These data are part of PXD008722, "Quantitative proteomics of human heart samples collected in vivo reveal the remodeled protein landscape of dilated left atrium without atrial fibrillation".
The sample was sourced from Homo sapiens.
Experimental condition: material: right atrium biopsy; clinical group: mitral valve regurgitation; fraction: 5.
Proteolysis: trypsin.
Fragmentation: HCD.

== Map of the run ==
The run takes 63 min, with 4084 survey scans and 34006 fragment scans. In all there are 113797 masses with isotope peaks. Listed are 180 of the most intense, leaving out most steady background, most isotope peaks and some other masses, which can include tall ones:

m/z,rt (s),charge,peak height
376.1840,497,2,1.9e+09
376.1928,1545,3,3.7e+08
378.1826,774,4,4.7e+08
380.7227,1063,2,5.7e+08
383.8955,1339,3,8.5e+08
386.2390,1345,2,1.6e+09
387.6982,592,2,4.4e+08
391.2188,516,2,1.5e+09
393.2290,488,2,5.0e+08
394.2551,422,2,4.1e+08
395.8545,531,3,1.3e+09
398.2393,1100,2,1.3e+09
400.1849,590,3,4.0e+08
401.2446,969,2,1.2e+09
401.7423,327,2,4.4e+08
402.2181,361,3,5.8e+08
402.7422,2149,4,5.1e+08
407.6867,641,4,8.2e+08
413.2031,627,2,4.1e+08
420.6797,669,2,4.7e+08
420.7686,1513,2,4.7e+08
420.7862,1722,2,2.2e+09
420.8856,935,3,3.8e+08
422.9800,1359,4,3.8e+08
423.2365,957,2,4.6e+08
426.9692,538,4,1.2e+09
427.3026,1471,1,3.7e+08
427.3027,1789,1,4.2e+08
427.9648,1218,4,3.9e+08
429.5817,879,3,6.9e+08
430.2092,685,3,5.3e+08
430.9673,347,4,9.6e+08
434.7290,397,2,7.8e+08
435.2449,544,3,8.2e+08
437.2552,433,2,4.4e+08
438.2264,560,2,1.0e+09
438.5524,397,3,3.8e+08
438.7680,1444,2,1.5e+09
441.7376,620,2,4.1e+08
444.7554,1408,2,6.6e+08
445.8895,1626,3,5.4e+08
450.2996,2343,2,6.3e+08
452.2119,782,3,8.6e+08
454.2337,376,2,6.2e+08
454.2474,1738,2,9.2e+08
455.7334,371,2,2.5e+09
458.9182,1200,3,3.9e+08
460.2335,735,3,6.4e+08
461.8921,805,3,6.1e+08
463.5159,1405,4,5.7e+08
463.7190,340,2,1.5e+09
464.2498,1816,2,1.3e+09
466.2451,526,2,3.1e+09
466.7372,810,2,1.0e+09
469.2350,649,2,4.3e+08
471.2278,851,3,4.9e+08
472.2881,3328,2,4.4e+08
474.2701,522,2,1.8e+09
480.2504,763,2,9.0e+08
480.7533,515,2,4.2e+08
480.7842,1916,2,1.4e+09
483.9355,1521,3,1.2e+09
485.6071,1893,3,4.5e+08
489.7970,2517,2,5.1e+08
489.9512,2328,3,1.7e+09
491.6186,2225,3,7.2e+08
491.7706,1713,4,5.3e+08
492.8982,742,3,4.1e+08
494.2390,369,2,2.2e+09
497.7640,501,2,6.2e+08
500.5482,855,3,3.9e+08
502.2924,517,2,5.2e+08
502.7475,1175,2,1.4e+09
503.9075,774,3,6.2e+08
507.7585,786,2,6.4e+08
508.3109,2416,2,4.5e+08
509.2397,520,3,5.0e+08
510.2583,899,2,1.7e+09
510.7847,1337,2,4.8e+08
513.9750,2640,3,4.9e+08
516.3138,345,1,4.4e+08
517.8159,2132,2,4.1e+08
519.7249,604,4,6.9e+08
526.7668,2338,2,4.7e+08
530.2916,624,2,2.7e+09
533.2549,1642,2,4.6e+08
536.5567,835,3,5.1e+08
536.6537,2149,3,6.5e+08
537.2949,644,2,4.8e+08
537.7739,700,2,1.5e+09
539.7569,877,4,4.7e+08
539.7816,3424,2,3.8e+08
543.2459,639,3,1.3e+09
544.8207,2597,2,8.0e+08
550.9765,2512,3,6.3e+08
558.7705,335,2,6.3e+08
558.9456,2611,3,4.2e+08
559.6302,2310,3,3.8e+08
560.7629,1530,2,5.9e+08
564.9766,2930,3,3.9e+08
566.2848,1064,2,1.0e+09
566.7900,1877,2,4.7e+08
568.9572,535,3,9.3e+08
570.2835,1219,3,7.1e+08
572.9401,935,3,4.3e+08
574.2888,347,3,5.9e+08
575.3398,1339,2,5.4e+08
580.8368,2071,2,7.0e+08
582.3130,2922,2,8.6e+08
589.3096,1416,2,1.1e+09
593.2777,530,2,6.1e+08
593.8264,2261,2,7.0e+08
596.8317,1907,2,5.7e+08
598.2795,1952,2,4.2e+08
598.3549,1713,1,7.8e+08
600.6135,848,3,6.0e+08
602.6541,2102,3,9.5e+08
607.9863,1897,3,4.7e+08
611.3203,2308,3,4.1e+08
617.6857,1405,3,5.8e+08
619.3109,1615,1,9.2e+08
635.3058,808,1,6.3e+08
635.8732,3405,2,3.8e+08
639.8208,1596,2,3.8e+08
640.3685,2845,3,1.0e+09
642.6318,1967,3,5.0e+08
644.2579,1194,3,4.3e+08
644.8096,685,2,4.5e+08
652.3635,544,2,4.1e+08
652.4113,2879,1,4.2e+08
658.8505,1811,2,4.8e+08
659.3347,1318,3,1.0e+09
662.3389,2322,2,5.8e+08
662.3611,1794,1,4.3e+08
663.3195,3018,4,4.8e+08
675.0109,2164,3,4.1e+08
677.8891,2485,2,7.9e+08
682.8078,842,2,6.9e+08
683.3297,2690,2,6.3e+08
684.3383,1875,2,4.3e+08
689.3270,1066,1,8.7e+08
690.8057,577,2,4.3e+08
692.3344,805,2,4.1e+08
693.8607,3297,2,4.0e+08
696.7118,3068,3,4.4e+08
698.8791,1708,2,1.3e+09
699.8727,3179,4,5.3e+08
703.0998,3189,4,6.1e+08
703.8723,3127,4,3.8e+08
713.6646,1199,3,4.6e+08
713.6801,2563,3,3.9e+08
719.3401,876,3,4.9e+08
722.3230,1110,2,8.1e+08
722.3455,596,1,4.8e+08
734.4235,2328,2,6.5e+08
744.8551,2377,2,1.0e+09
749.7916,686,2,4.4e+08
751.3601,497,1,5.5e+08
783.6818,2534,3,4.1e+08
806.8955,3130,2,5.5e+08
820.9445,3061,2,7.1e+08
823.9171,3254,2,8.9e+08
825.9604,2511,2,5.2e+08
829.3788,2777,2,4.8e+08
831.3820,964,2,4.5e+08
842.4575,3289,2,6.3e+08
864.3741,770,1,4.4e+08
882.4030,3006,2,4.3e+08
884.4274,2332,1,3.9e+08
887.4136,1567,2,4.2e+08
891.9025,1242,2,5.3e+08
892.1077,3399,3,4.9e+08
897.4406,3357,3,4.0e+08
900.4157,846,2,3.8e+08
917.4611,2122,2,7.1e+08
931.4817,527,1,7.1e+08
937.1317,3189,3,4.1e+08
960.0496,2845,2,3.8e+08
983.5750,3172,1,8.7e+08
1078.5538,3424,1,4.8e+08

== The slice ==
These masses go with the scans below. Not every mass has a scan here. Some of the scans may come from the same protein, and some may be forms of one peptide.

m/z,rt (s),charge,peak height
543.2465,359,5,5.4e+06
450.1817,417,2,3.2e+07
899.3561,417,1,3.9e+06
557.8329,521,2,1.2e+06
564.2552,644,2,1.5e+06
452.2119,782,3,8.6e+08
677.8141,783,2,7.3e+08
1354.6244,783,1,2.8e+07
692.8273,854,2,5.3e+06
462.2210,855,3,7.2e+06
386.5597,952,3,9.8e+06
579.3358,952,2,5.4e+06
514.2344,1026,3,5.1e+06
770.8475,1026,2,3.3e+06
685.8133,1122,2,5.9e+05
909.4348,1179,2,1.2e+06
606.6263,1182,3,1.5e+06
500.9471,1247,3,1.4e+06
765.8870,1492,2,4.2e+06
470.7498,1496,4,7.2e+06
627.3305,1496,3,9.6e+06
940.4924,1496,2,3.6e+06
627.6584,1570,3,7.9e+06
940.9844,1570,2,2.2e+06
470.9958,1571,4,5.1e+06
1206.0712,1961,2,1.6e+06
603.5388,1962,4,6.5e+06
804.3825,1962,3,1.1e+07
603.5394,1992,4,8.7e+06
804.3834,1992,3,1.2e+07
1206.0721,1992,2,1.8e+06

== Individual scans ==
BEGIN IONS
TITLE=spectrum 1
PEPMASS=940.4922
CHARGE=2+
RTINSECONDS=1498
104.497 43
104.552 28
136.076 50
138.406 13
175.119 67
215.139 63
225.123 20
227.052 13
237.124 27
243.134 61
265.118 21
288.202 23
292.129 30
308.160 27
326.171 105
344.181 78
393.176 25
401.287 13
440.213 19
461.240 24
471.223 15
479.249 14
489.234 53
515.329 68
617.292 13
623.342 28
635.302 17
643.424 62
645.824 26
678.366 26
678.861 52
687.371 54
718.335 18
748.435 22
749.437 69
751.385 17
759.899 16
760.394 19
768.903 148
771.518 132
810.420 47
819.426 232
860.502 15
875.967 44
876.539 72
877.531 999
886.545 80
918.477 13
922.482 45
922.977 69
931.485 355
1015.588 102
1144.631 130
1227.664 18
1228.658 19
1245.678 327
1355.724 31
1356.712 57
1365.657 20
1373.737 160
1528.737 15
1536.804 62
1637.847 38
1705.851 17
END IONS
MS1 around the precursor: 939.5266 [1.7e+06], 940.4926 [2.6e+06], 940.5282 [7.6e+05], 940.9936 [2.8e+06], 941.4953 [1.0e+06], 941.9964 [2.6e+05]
Identified fragments: immonium Y (136.076) | y1 (175.119) | a2 (215.139) | b2-H2O (225.123) | internal-TY-CO (237.124) | b2 (243.134) | internal-TY (265.118) | y2 (288.202) | internal-YQ (292.129) | b3-H2O (326.171) | b3 (344.181) | internal-TYQ (393.176) | y3 (401.287) | b4-H2O (489.234) | y4 (515.329) | b5-H2O (617.292) | y10^2 (623.342) | b5 (635.302) | y5 (643.424) | y11-H2O^2 (678.366) | y11-NH3^2 (678.861) | y11^2 (687.371) | b6-H2O (718.335) | y12-H2O^2 (759.899) | y12-NH3^2 (760.394) | y12^2 (768.903) | y6 (771.518) | y13-H2O^2 (810.420) | y13^2 (819.426) | y14^2 (875.967) | y7 (886.545) | p-H2O^2 (931.485) | y8 (1015.588) | y9 (1144.631) | y10-H2O (1227.664) | y10-NH3 (1228.658) | y10 (1245.678) | y11-H2O (1355.724) | y11-NH3 (1356.712) | b11 (1365.657) | y11 (1373.737) | y12 (1536.804) | y13 (1637.847) | b14 (1705.851)
Proposed peptides:
1. ELTYQTEEDKKNLLR	very strong, 99%
Protein: Myosin-6 (MYH6, P13533)

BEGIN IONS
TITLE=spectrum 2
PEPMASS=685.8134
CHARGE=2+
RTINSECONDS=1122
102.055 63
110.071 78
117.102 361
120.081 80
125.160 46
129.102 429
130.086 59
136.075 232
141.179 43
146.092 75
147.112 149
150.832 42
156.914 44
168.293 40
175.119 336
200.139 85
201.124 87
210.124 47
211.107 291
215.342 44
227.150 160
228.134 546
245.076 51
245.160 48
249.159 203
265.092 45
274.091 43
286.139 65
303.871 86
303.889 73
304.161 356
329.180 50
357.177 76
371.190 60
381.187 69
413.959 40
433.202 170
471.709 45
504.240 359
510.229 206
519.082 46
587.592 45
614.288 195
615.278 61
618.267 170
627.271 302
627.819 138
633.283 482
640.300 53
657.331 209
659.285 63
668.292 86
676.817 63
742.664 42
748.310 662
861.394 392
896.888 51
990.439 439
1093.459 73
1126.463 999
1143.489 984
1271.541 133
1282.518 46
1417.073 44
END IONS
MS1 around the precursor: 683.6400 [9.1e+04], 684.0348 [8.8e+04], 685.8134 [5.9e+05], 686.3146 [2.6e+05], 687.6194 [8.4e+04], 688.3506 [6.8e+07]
Identified fragments: immonium E (102.055) | immonium H (110.071) | y1 (175.119) | a2 (200.139) | b2-H2O (210.124) | b2-NH3 (211.107) | b2 (228.134) | internal-DE (245.076) | y2 (304.161) | b3 (381.187) | y3 (433.202) | y4 (504.240) | b4 (510.229) | y5-H2O (615.278) | y10-H2O^2 (627.271) | y5 (633.283) | y6 (748.310) | y7 (861.394) | y8 (990.439) | y9-NH3 (1126.463) | y9 (1143.489) | y10 (1271.541)
Proposed peptides:
1. VQH[+15.9949]ELDEAEER	strong, 90%
Protein: Myosin-6 (MYH6, P13533) (or a close relative)

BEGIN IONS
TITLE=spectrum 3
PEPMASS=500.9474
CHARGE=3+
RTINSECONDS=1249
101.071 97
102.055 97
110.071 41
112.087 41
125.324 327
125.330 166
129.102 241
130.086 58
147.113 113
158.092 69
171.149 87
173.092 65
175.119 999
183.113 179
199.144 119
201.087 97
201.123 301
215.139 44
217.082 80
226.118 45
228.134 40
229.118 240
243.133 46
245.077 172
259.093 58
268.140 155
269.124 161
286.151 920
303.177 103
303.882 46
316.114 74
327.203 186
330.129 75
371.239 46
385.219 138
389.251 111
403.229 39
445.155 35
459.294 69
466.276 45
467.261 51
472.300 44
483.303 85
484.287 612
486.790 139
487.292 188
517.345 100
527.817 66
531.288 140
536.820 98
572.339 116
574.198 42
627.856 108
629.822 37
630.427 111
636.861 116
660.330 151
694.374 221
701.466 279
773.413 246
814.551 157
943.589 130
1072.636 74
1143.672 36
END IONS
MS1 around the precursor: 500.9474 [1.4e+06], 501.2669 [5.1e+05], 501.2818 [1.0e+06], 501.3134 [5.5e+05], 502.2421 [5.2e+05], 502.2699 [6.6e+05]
Identified fragments: immonium E (102.055) | y1-H2O (129.102) | y1-NH3 (130.086) | y1 (147.113) | a2 (201.123) | b2 (229.118) | internal-DEA (316.114) | internal-EAE (330.129) | y4-H2O (371.239) | y4 (389.251) | internal-DEAE (445.155) | y9^2 (472.300) | y5 (517.345) | y10-H2O^2 (527.817) | y10^2 (536.820) | y11^2 (572.339) | y12-H2O^2 (627.856) | y6 (630.427) | y12^2 (636.861) | y13^2 (694.374) | y7 (701.466) | y8 (814.551) | y9 (943.589) | y10 (1072.636) | y11 (1143.672)
Proposed peptides:
1. LDEAEQ[+0.9840]LALKGGKK	weak, 50%
2. LDEAEQ[+0.9840]IALKGGKK	weak, 50%
The I/L forms fit the peaks equally well.
Protein: Myosin-6 (MYH6, P13533) (or a close relative)

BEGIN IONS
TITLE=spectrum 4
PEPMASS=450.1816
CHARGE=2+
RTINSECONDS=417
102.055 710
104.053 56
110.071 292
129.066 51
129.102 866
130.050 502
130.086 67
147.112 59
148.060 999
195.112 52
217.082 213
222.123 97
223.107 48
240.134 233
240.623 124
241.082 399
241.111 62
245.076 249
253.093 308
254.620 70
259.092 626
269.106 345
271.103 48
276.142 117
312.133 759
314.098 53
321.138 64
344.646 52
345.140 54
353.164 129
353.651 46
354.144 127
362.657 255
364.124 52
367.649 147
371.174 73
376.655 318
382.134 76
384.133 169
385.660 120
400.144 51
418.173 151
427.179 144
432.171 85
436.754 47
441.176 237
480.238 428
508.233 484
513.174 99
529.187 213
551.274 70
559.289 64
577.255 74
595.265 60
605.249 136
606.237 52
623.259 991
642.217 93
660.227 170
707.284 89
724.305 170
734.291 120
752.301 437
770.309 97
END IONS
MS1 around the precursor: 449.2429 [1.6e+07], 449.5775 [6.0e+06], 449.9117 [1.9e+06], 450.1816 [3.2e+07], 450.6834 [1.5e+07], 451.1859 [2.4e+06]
Identified fragments: immonium E (102.055) | immonium M (104.053) | immonium H (110.071) | y1-H2O (130.050) | y1 (148.060) | internal-DE-CO (217.082) | b2-H2O (222.123) | b2-NH3 (223.107) | b2 (240.134) | internal-MH-CO (241.111) | internal-DE (245.076) | internal-HD (253.093) | b4^2 (254.620) | y2-H2O (259.092) | internal-MH (269.106) | b5^2 (312.133) | b3-H2O (353.164) | b3-NH3 (354.144) | internal-HDE-H2O (364.124) | b6-H2O^2 (367.649) | b3 (371.174) | b6^2 (376.655) | internal-HDE (382.134) | internal-MHD (384.133) | y6-H2O^2 (385.660) | p-H2O^2 (441.176) | a4 (480.238) | b4 (508.233) | internal-MHDE (513.174) | y4 (529.187) | a5 (595.265) | b5-H2O (605.249) | b5-NH3 (606.237) | b5 (623.259) | y5-H2O (642.217) | y5 (660.227) | a6 (724.305) | b6-H2O (734.291) | b6 (752.301) | y6-H2O (770.309)
Proposed peptides:
1. [-17.0265]-QKMHDEE	very strong, 99%
Protein: Myosin-6 (MYH6, P13533)

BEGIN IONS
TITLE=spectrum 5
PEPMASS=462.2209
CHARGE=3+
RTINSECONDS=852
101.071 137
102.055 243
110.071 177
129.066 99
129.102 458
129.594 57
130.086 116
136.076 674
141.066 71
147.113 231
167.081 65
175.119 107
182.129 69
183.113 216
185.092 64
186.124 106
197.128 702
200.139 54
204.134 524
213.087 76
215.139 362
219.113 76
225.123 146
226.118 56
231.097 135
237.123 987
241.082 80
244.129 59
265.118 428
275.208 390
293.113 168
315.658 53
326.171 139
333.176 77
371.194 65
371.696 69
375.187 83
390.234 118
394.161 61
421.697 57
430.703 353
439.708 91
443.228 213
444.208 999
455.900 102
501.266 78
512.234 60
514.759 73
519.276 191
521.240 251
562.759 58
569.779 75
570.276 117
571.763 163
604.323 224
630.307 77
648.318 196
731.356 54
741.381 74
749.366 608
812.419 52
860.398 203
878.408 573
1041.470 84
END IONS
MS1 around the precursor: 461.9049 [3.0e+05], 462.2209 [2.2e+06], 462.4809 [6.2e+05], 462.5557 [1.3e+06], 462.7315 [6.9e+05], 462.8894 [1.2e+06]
Compared with scan 1, the neutral mass is about 495.33 Da lighter. Moved by the same mass, divided by the ion's charge: that scan's y11 to 878.408 (y7 here), y11^2 to 439.708 (y7^2 here), y12 to 1041.470 (y8 here), y12^2 to 521.240 (y8^2 here), y13^2 to 571.763 (y9^2 here).
Identified fragments: a1 (102.055) | y1-H2O (129.102) | y2-NH3^2 (129.594) | y1-NH3 (130.086) | immonium Y (136.076) | y1 (147.113) | internal-Q[+0.9840]T-H2O (213.087) | a2 (215.139) | b2-H2O (225.123) | internal-Q[+0.9840]T (231.097) | internal-TY-CO (237.123) | internal-DK (244.129) | internal-TY (265.118) | y2 (275.208) | internal-YQ[+0.9840] (293.113) | y5-H2O^2 (315.658) | b3-H2O (326.171) | y6^2 (375.187) | y3 (390.234) | internal-TYQ[+0.9840] (394.161) | y7-H2O^2 (430.703) | y7^2 (439.708) | y4-H2O (501.266) | y8-H2O^2 (512.234) | y4 (519.276) | y8^2 (521.240) | y9-H2O^2 (562.759) | y9^2 (571.763) | y5-H2O (630.307) | y5 (648.318) | y6-H2O (731.356) | y6 (749.366) | y7-H2O (860.398) | y7 (878.408) | y8 (1041.470)
Proposed peptides:
1. ELTYQ[+0.9840]TEEDKK	very strong, 99%
Protein: Myosin-6 (MYH6, P13533)

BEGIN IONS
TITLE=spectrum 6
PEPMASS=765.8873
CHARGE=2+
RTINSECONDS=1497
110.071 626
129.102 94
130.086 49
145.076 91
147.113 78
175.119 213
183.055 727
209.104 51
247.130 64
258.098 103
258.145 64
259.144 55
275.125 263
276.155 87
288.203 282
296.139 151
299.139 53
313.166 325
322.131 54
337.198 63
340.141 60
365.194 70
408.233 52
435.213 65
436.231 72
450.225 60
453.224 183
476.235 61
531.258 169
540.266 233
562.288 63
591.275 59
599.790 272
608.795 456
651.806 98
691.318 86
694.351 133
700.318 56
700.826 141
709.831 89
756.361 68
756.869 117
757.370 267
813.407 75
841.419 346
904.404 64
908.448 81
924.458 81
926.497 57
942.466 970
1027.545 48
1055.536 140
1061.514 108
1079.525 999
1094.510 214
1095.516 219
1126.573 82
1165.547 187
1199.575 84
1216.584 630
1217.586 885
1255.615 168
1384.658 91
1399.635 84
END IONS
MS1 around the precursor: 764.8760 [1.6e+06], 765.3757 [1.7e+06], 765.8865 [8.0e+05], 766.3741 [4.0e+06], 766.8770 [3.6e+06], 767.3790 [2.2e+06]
Identified fragments: y1-H2O (129.102) | y1-NH3 (130.086) | y1 (147.113) | y2-H2O (258.145) | y2 (276.155) | y4 (476.235) | p-NH3^2 (757.370) | b7 (813.407) | b8 (926.497) | a9 (1027.545) | b9 (1055.536) | b10 (1126.573) | b11 (1255.615) | b12 (1384.658)
Proposed peptides:
1. VRELEGELEAEQ[+0.9840]K	strong, 85%
2. another sequence or form	very weak, 15%
Protein: Myosin-6 (MYH6, P13533)

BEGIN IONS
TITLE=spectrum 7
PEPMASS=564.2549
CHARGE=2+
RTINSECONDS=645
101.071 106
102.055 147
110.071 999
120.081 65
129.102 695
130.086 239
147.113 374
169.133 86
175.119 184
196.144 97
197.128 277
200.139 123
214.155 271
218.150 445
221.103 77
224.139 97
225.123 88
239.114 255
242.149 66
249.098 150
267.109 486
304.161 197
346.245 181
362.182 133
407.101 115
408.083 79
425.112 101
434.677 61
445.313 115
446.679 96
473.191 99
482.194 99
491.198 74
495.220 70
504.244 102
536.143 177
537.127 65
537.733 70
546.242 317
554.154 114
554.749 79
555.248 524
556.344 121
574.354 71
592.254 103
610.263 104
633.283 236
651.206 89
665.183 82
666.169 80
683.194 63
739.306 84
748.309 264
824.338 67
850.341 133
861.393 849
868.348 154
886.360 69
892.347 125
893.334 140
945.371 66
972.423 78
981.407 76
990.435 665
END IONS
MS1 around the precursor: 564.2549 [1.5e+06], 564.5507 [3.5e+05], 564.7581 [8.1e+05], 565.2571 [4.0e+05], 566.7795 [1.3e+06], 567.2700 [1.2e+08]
Against scan 2, this peptide measures about 243.12 Da lighter. Recurring here: that scan's y1, y2, y4, y5, y6, y7 and y8. Moved by the same mass: that scan's b4 to 267.109 (b2 here).
Identified fragments: immonium E (102.055) | immonium H (110.071) | y1 (175.119) | a2 (239.114) | b2-H2O (249.098) | b2 (267.109) | y2 (304.161) | b3-H2O (362.182) | b4 (495.220) | y4 (504.244) | p-H2O^2 (555.248) | y5 (633.283) | y6 (748.309) | b7 (824.338) | y7 (861.393) | y8-H2O (972.423) | y8 (990.435)
Proposed peptides:
1. HELDEAEER	strong, 90%
Protein: Myosin-6 (MYH6, P13533) (or a close relative)

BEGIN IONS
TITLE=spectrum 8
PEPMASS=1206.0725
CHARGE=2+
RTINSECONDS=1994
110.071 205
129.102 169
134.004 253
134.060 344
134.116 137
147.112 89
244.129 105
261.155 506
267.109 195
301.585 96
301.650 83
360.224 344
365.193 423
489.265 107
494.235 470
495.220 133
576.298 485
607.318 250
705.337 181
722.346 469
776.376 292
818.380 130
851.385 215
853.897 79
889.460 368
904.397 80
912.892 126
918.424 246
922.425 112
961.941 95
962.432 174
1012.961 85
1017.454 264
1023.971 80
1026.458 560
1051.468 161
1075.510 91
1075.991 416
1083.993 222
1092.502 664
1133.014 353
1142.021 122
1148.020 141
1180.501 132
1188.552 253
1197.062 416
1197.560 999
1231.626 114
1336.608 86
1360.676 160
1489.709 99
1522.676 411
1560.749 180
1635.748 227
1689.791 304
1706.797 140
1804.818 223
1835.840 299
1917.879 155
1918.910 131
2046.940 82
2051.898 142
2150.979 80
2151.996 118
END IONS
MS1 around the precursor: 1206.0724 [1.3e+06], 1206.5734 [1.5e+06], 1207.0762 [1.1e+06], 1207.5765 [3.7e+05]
Identified fragments: immonium H (110.071) | y1-H2O (129.102) | y1 (147.112) | y2-NH3 (244.129) | y2 (261.155) | internal-HE (267.109) | y3 (360.224) | b3 (365.193) | y4 (489.265) | b4 (494.235) | internal-HELD (495.220) | y5 (576.298) | b5 (607.318) | y6 (705.337) | b6 (722.346) | y7 (776.376) | b14^2 (818.380) | b7 (851.385) | b15^2 (853.897) | y8 (889.460) | b16^2 (918.424) | b8 (922.425) | b17^2 (961.941) | b18-H2O^2 (1017.454) | y18^2 (1023.971) | b18^2 (1026.458) | b9 (1051.468) | b19^2 (1075.991) | y19-NH3^2 (1083.993) | y19^2 (1092.502) | b20^2 (1133.014) | y20-NH3^2 (1148.020) | b10 (1180.501) | p-H2O^2 (1197.062) | p-NH3^2 (1197.560) | y11 (1231.626) | b11 (1336.608) | y12 (1360.676) | y13 (1489.709) | b13 (1522.676) | y14 (1560.749) | b14 (1635.748) | y15 (1689.791) | b15 (1706.797) | y16 (1804.818) | b16 (1835.840) | y17 (1917.879) | y18 (2046.940) | b18 (2051.898) | b19 (2150.979) | b19 13C (2151.996)
Proposed peptides:
1. VQHELDEAEERADIAESQ[+0.9840]VNK	very strong, 99%
Protein: Myosin-6 (MYH6, P13533) (or a close relative)

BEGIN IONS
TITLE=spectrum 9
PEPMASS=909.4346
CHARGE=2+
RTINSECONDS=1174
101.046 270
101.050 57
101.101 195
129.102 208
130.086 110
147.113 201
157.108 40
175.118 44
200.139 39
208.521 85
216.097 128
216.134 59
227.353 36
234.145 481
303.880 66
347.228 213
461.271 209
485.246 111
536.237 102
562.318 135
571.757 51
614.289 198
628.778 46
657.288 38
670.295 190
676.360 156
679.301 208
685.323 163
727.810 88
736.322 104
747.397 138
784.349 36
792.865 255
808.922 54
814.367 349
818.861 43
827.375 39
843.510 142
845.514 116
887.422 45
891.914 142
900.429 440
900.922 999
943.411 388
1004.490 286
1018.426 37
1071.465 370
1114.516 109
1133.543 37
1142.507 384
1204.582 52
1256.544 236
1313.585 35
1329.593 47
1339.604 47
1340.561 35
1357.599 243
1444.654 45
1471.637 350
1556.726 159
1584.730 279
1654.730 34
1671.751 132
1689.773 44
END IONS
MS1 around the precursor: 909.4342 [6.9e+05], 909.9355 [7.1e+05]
Identified fragments: y1-H2O (129.102) | y1-NH3 (130.086) | y1 (147.113) | internal-NT (216.097) | y2-H2O (216.134) | y2 (234.145) | y3 (347.228) | y4 (461.271) | b4 (485.246) | b9^2 (536.237) | y5 (562.318) | b10^2 (571.757) | b5 (614.289) | b11^2 (628.778) | b12-H2O^2 (670.295) | y6 (676.360) | b12^2 (679.301) | b6 (685.323) | b13-NH3^2 (727.810) | b13^2 (736.322) | y7 (747.397) | b14-NH3^2 (784.349) | b14^2 (792.865) | b7 (814.367) | b15-H2O^2 (827.375) | p-H2O^2 (900.429) | p-NH3^2 (900.922) | b8 (943.411) | y9 (1004.490) | b9 (1071.465) | a10 (1114.516) | y10 (1133.543) | b10 (1142.507) | y11 (1204.582) | b11 (1256.544) | a12 (1329.593) | b12-NH3 (1340.561) | b12 (1357.599) | y13-H2O (1444.654) | b13 (1471.637) | a14 (1556.726) | b14 (1584.730) | b15-NH3 (1654.730) | b15 (1671.751)
Proposed peptides:
1. RQAEEAEEQANTNLSK	very strong, 99%
Protein: Myosin-6 (MYH6, P13533) (or a close relative)

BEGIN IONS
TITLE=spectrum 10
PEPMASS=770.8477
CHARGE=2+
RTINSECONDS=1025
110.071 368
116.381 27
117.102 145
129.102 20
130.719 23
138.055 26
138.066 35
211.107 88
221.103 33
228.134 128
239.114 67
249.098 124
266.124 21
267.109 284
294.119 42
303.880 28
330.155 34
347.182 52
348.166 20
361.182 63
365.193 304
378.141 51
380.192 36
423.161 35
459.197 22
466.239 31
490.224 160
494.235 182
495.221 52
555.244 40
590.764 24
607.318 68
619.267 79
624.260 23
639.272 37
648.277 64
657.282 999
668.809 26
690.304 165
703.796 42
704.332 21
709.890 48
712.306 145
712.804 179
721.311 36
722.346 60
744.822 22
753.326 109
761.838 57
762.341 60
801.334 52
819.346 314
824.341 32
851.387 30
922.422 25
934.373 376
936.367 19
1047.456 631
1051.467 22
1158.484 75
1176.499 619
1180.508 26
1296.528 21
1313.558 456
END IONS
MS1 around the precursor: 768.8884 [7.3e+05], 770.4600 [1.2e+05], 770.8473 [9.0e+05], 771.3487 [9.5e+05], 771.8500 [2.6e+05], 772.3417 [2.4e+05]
Compared with scan 8, the neutral mass is about 870.45 Da lighter. The peaks in common include that scan's b3, b4, b5, b6, b7, b8, b9 and b10. Shifted by that mass: scan 8's y11 to 361.182 (y3 here), y12 to 490.224 (y4 here), y13 to 619.267 (y5 here), y14 to 690.304 (y6 here), y15 to 819.346 (y7 here).
Identified fragments: immonium H (110.071) | b2-NH3 (211.107) | b2 (228.134) | internal-HE-CO (239.114) | internal-HE-H2O (249.098) | internal-QH (266.124) | internal-HE (267.109) | b3-H2O (347.182) | b3-NH3 (348.166) | y3 (361.182) | b3 (365.193) | internal-HEL (380.192) | a4 (466.239) | y4 (490.224) | b4 (494.235) | internal-HELD (495.221) | b10^2 (590.764) | b5 (607.318) | y5 (619.267) | y11-H2O^2 (648.277) | y11^2 (657.282) | b11^2 (668.809) | y6 (690.304) | b12^2 (704.332) | y12-H2O^2 (712.306) | y12-NH3^2 (712.804) | y12^2 (721.311) | b6 (722.346) | p-H2O^2 (761.838) | p-H2O^2 13C (762.341) | y7-H2O (801.334) | y7 (819.346) | b7 (851.387) | b8 (922.422) | y8 (934.373) | y9 (1047.456) | b9 (1051.467) | y10-H2O (1158.484) | y10 (1176.499) | b10 (1180.508) | y11-NH3 (1296.528) | y11 (1313.558)
Proposed peptides:
1. VQHELDEAEERAD	very strong, 99%
Protein: Myosin-6 (MYH6, P13533) (or a close relative)

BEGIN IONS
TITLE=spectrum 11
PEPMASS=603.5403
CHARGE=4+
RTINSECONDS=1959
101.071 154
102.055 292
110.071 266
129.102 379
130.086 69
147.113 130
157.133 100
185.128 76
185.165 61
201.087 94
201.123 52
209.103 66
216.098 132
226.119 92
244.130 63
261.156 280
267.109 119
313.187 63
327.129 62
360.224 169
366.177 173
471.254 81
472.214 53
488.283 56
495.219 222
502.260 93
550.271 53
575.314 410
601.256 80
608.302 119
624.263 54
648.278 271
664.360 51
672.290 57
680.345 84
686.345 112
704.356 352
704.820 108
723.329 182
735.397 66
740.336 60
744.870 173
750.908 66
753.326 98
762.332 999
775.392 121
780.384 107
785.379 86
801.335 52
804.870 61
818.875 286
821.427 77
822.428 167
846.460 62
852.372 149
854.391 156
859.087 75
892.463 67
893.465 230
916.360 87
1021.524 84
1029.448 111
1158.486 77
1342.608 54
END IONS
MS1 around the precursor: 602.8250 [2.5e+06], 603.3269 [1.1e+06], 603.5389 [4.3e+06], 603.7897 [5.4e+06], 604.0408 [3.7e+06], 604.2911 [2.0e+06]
Same neutral mass as scan 8, at another charge. A modification may sit on another residue here, which would move the fragments between the two sites. Recurring here: that scan's y1, y2 and y3.
Identified fragments: immonium Q (101.071) | immonium E (102.055) | immonium H (110.071) | y1-H2O (129.102) | y1-NH3 (130.086) | y1 (147.113) | internal-IA-CO (157.133) | internal-IA (185.128) | internal-EA (201.087) | a2 (201.123) | internal-SQ (216.098) | y2-NH3 (244.130) | y2 (261.156) | internal-Q[+0.9840]H (267.109) | y3 (360.224) | b3 (366.177) | y4-NH3 (471.254) | internal-ERAD (472.214) | y4 (488.283) | b4 (495.219) | y9^2 (502.260) | y5 (575.314) | b5 (608.302) | y12^2 (680.345) | y6-H2O (686.345) | y6 (704.356) | b12^2 (704.820) | b6 (723.329) | y13^2 (744.870) | b13-H2O^2 (753.326) | b13^2 (762.332) | y7 (775.392) | y14^2 (780.384) | b14^2 (818.875) | b7 (852.372) | b15^2 (854.391)
Proposed peptides:
1. VQ[+0.9840]HELDEAEERADIAESQVNK	strong, 95%
Protein: Myosin-6 (MYH6, P13533) (or a close relative)

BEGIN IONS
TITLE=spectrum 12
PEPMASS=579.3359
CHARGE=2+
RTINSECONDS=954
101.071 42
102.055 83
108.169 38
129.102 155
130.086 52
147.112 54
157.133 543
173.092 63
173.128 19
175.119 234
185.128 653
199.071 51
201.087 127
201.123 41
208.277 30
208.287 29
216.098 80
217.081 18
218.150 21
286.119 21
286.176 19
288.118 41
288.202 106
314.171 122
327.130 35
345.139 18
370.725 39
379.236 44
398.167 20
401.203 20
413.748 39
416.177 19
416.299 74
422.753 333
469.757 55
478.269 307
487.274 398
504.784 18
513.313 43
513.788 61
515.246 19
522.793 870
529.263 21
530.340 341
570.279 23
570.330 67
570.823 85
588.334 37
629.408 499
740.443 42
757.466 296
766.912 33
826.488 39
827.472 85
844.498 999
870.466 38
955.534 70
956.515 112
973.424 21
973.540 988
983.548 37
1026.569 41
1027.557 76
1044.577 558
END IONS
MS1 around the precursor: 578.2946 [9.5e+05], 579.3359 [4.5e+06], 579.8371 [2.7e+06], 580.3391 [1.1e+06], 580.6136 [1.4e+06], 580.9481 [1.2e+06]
Identified fragments: immonium Q (101.071) | immonium E (102.055) | a2 (157.133) | internal-AE-CO (173.092) | y1 (175.119) | b2 (185.128) | internal-ES-H2O (199.071) | internal-AE (201.087) | internal-SQ (216.098) | internal-ES (217.081) | a3 (286.176) | internal-AES (288.118) | y2 (288.202) | b3 (314.171) | internal-ESQ-H2O (327.130) | internal-ESQ (345.139) | y6-NH3^2 (370.725) | y6^2 (379.236) | b4 (401.203) | y7-H2O^2 (413.748) | internal-AESQ (416.177) | y3 (416.299) | y7^2 (422.753) | y8-H2O^2 (478.269) | y8^2 (487.274) | y4-NH3 (513.313) | y9-H2O^2 (513.788) | y9^2 (522.793) | b5 (529.263) | y4 (530.340) | p-H2O^2 (570.330) | p-NH3^2 (570.823) | y5 (629.408) | y6-NH3 (740.443) | y6 (757.466) | y7-H2O (826.488) | y7-NH3 (827.472) | y7 (844.498) | b8 (870.466) | y8-H2O (955.534) | y8-NH3 (956.515) | y8 (973.540) | b9 (983.548) | y9-H2O (1026.569) | y9-NH3 (1027.557) | y9 (1044.577)
Proposed peptides:
1. IAESQVNKLR	very strong, 99%
Protein: Myosin-6 (MYH6, P13533) (or a close relative)

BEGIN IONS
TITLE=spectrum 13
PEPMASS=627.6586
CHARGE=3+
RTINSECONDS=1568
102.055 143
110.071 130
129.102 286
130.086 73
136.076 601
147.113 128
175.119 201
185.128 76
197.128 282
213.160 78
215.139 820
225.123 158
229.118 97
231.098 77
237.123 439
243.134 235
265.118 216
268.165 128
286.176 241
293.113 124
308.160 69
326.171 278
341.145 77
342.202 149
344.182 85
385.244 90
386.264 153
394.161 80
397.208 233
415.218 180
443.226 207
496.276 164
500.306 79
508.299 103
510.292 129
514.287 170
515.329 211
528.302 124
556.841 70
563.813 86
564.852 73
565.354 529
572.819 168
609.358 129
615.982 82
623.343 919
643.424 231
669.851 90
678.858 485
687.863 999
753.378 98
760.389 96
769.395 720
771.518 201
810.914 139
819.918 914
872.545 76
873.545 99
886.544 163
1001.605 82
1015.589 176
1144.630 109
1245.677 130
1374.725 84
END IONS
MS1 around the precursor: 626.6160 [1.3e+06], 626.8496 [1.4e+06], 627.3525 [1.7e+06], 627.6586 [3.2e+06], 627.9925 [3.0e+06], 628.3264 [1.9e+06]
Compared with scan 1, the neutral mass is about 0.98 Da heavier. Shared peaks include that scan's y4, y5, y6, y7, y8, y9, y10 and y10^2. Shifted by that mass, divided by the ion's charge: that scan's y11 to 1374.725, y11^2 to 687.863, y12^2 to 769.395, y13^2 to 819.918.
Identified fragments: a1 (102.055) | immonium Y (136.076) | y1 (175.119) | a2 (215.139) | b2-H2O (225.123) | internal-Q[+0.9840]T (231.098) | internal-TY-CO (237.123) | b2 (243.134) | internal-TY (265.118) | internal-YQ[+0.9840] (293.113) | b3-H2O (326.171) | b3 (344.182) | y6^2 (386.264) | internal-TYQ[+0.9840] (394.161) | y8^2 (508.299) | y4 (515.329) | y9-H2O^2 (563.813) | y9^2 (572.819) | y10^2 (623.343) | y5 (643.424) | y11-H2O^2 (678.858) | y11^2 (687.863) | y12-H2O^2 (760.389) | y12^2 (769.395) | y6 (771.518) | y13-H2O^2 (810.914) | y13^2 (819.918) | y7 (886.544) | y8 (1015.589) | y9 (1144.630) | y10 (1245.677) | y11 (1374.725)
Proposed peptides:
1. ELTYQ[+0.9840]TEEDKKNLLR	very strong, 99%
Protein: Myosin-6 (MYH6, P13533)

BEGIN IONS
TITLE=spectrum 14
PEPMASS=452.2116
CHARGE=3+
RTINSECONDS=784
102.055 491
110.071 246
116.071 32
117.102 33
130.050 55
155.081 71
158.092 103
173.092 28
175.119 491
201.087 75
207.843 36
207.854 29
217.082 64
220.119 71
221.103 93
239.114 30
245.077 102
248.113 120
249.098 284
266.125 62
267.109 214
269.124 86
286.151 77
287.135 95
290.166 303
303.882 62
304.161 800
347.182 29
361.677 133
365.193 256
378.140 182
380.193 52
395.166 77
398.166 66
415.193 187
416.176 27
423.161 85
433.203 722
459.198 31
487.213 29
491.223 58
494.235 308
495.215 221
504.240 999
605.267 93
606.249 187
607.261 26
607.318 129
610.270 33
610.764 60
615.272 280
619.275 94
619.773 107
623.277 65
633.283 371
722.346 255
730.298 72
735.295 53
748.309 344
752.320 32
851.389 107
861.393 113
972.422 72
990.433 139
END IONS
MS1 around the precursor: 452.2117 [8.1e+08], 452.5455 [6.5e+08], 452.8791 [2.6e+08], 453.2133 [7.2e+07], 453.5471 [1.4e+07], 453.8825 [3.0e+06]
Against scan 2, the neutral mass is about 16.00 Da lighter. Recurring here: that scan's y1, y2, y3, y4, y5, y6, y7 and y8. Shifted by that mass: that scan's b3 to 365.193, b4 to 494.235.
Identified fragments: immonium E (102.055) | immonium H (110.071) | y1-NH3 (158.092) | internal-EA-CO (173.092) | y1 (175.119) | internal-EA (201.087) | internal-DE-CO (217.082) | internal-HE-CO (239.114) | internal-DE (245.077) | internal-HE-H2O (249.098) | internal-QH (266.125) | internal-HE (267.109) | y2-H2O (286.151) | y2-NH3 (287.135) | y2 (304.161) | b3-H2O (347.182) | b6^2 (361.677) | b3 (365.193) | internal-HEL (380.193) | internal-QHE (395.166) | y3-H2O (415.193) | y3-NH3 (416.176) | y3 (433.203) | y4-NH3 (487.213) | b4 (494.235) | internal-HELD (495.215) | y4 (504.240) | b5 (607.318) | y5-H2O (615.272) | y10-H2O^2 (619.275) | y10-H2O^2 13C (619.773) | y5 (633.283) | b6 (722.346) | y6-H2O (730.298) | y6 (748.309) | b7 (851.389) | y7 (861.393) | y8-H2O (972.422) | y8 (990.433)
Proposed peptides:
1. VQHELDEAEER	very strong, 99%
Protein: Myosin-6 (MYH6, P13533) (or a close relative)

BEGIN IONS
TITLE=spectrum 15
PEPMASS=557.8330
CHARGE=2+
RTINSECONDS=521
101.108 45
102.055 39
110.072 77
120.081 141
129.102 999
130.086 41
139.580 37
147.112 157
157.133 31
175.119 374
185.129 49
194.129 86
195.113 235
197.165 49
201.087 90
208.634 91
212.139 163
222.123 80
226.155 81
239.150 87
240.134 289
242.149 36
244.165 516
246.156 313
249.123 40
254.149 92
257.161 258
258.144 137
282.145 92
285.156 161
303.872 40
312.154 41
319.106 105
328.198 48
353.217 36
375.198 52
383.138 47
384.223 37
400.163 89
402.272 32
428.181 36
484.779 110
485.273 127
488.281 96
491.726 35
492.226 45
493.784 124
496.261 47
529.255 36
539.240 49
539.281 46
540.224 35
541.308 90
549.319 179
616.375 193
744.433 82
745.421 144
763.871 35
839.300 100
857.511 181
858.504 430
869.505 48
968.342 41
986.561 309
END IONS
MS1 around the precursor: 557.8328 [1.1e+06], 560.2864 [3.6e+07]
Identified fragments: a1 (101.108) | immonium E (102.055) | y1 (175.119) | internal-EA (201.087) | b2-H2O (239.150) | b2-NH3 (240.134) | internal-QI (242.149) | y2 (246.156) | b2 (257.161) | internal-Q[+0.9840]K (258.144) | b3-NH3 (353.217) | y3 (375.198) | y8-H2O^2 (484.779) | y8-NH3^2 (485.273) | y4 (488.281) | y8^2 (493.784) | p-NH3^2 (549.319) | y5 (616.375) | y6 (745.421) | y7 (858.504) | b7 (869.505) | y8 (986.561)
Proposed peptides:
1. KQIQ[+0.9840]KLEAR	weak, 50%
2. KQLQ[+0.9840]KLEAR	weak, 50%
The I/L forms fit the peaks equally well.
Protein: Myosin-6 (MYH6, P13533) (or a close relative)

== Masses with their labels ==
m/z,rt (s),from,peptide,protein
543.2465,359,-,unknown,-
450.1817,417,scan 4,[-17.0265]-QKMHDEE,MYH6
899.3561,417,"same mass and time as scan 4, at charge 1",[-17.0265]-QKMHDEE,MYH6
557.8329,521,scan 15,KQIQ[+0.9840]KLEAR (I or L uncertain),MYH6 (or a close relative)
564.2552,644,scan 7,HELDEAEER,MYH6 (or a close relative)
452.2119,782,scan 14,VQHELDEAEER,MYH6 (or a close relative)
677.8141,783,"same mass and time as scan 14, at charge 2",VQHELDEAEER,MYH6 (or a close relative)
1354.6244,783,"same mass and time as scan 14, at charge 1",VQHELDEAEER,MYH6 (or a close relative)
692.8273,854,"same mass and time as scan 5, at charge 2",ELTYQ[+0.9840]TEEDKK,MYH6
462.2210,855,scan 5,ELTYQ[+0.9840]TEEDKK,MYH6
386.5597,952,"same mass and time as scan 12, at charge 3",IAESQVNKLR,MYH6 (or a close relative)
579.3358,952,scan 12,IAESQVNKLR,MYH6 (or a close relative)
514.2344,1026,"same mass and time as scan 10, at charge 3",VQHELDEAEERAD,MYH6 (or a close relative)
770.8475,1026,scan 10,VQHELDEAEERAD,MYH6 (or a close relative)
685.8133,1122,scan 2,VQH[+15.9949]ELDEAEER,MYH6 (or a close relative)
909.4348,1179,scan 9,RQAEEAEEQANTNLSK,MYH6 (or a close relative)
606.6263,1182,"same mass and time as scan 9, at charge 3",RQAEEAEEQANTNLSK,MYH6 (or a close relative)
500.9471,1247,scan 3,LDEAEQ[+0.9840]LALKGGKK (I or L uncertain),MYH6 (or a close relative)
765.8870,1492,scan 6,VRELEGELEAEQ[+0.9840]K,MYH6
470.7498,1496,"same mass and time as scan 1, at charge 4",ELTYQTEEDKKNLLR,MYH6
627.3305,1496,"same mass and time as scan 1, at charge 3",ELTYQTEEDKKNLLR,MYH6
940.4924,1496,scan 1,ELTYQTEEDKKNLLR,MYH6
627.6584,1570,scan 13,ELTYQ[+0.9840]TEEDKKNLLR,MYH6
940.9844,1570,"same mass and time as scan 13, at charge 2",ELTYQ[+0.9840]TEEDKKNLLR,MYH6
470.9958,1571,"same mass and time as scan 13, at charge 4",ELTYQ[+0.9840]TEEDKKNLLR,MYH6
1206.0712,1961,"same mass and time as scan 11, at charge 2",VQ[+0.9840]HELDEAEERADIAESQVNK,MYH6 (or a close relative)
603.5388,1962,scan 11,VQ[+0.9840]HELDEAEERADIAESQVNK,MYH6 (or a close relative)
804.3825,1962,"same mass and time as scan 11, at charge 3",VQ[+0.9840]HELDEAEERADIAESQVNK,MYH6 (or a close relative)
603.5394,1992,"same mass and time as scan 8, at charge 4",VQHELDEAEERADIAESQ[+0.9840]VNK,MYH6 (or a close relative)
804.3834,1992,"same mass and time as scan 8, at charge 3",VQHELDEAEERADIAESQ[+0.9840]VNK,MYH6 (or a close relative)
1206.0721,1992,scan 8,VQHELDEAEERADIAESQ[+0.9840]VNK,MYH6 (or a close relative)

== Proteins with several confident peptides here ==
- Scans 1, 2, 3, 4, 5, 6, 7, 8, 9, 10, 11, 12, 13, 14 and 15: 12 peptides of Myosin-6 (MYH6, P13533). These scans cover residues 1799-1833, 1851-1865, 1882-1897, 1901-1923 and 1933-1939 of its 1939 residues. 8 of the peptides could also come from a close relative.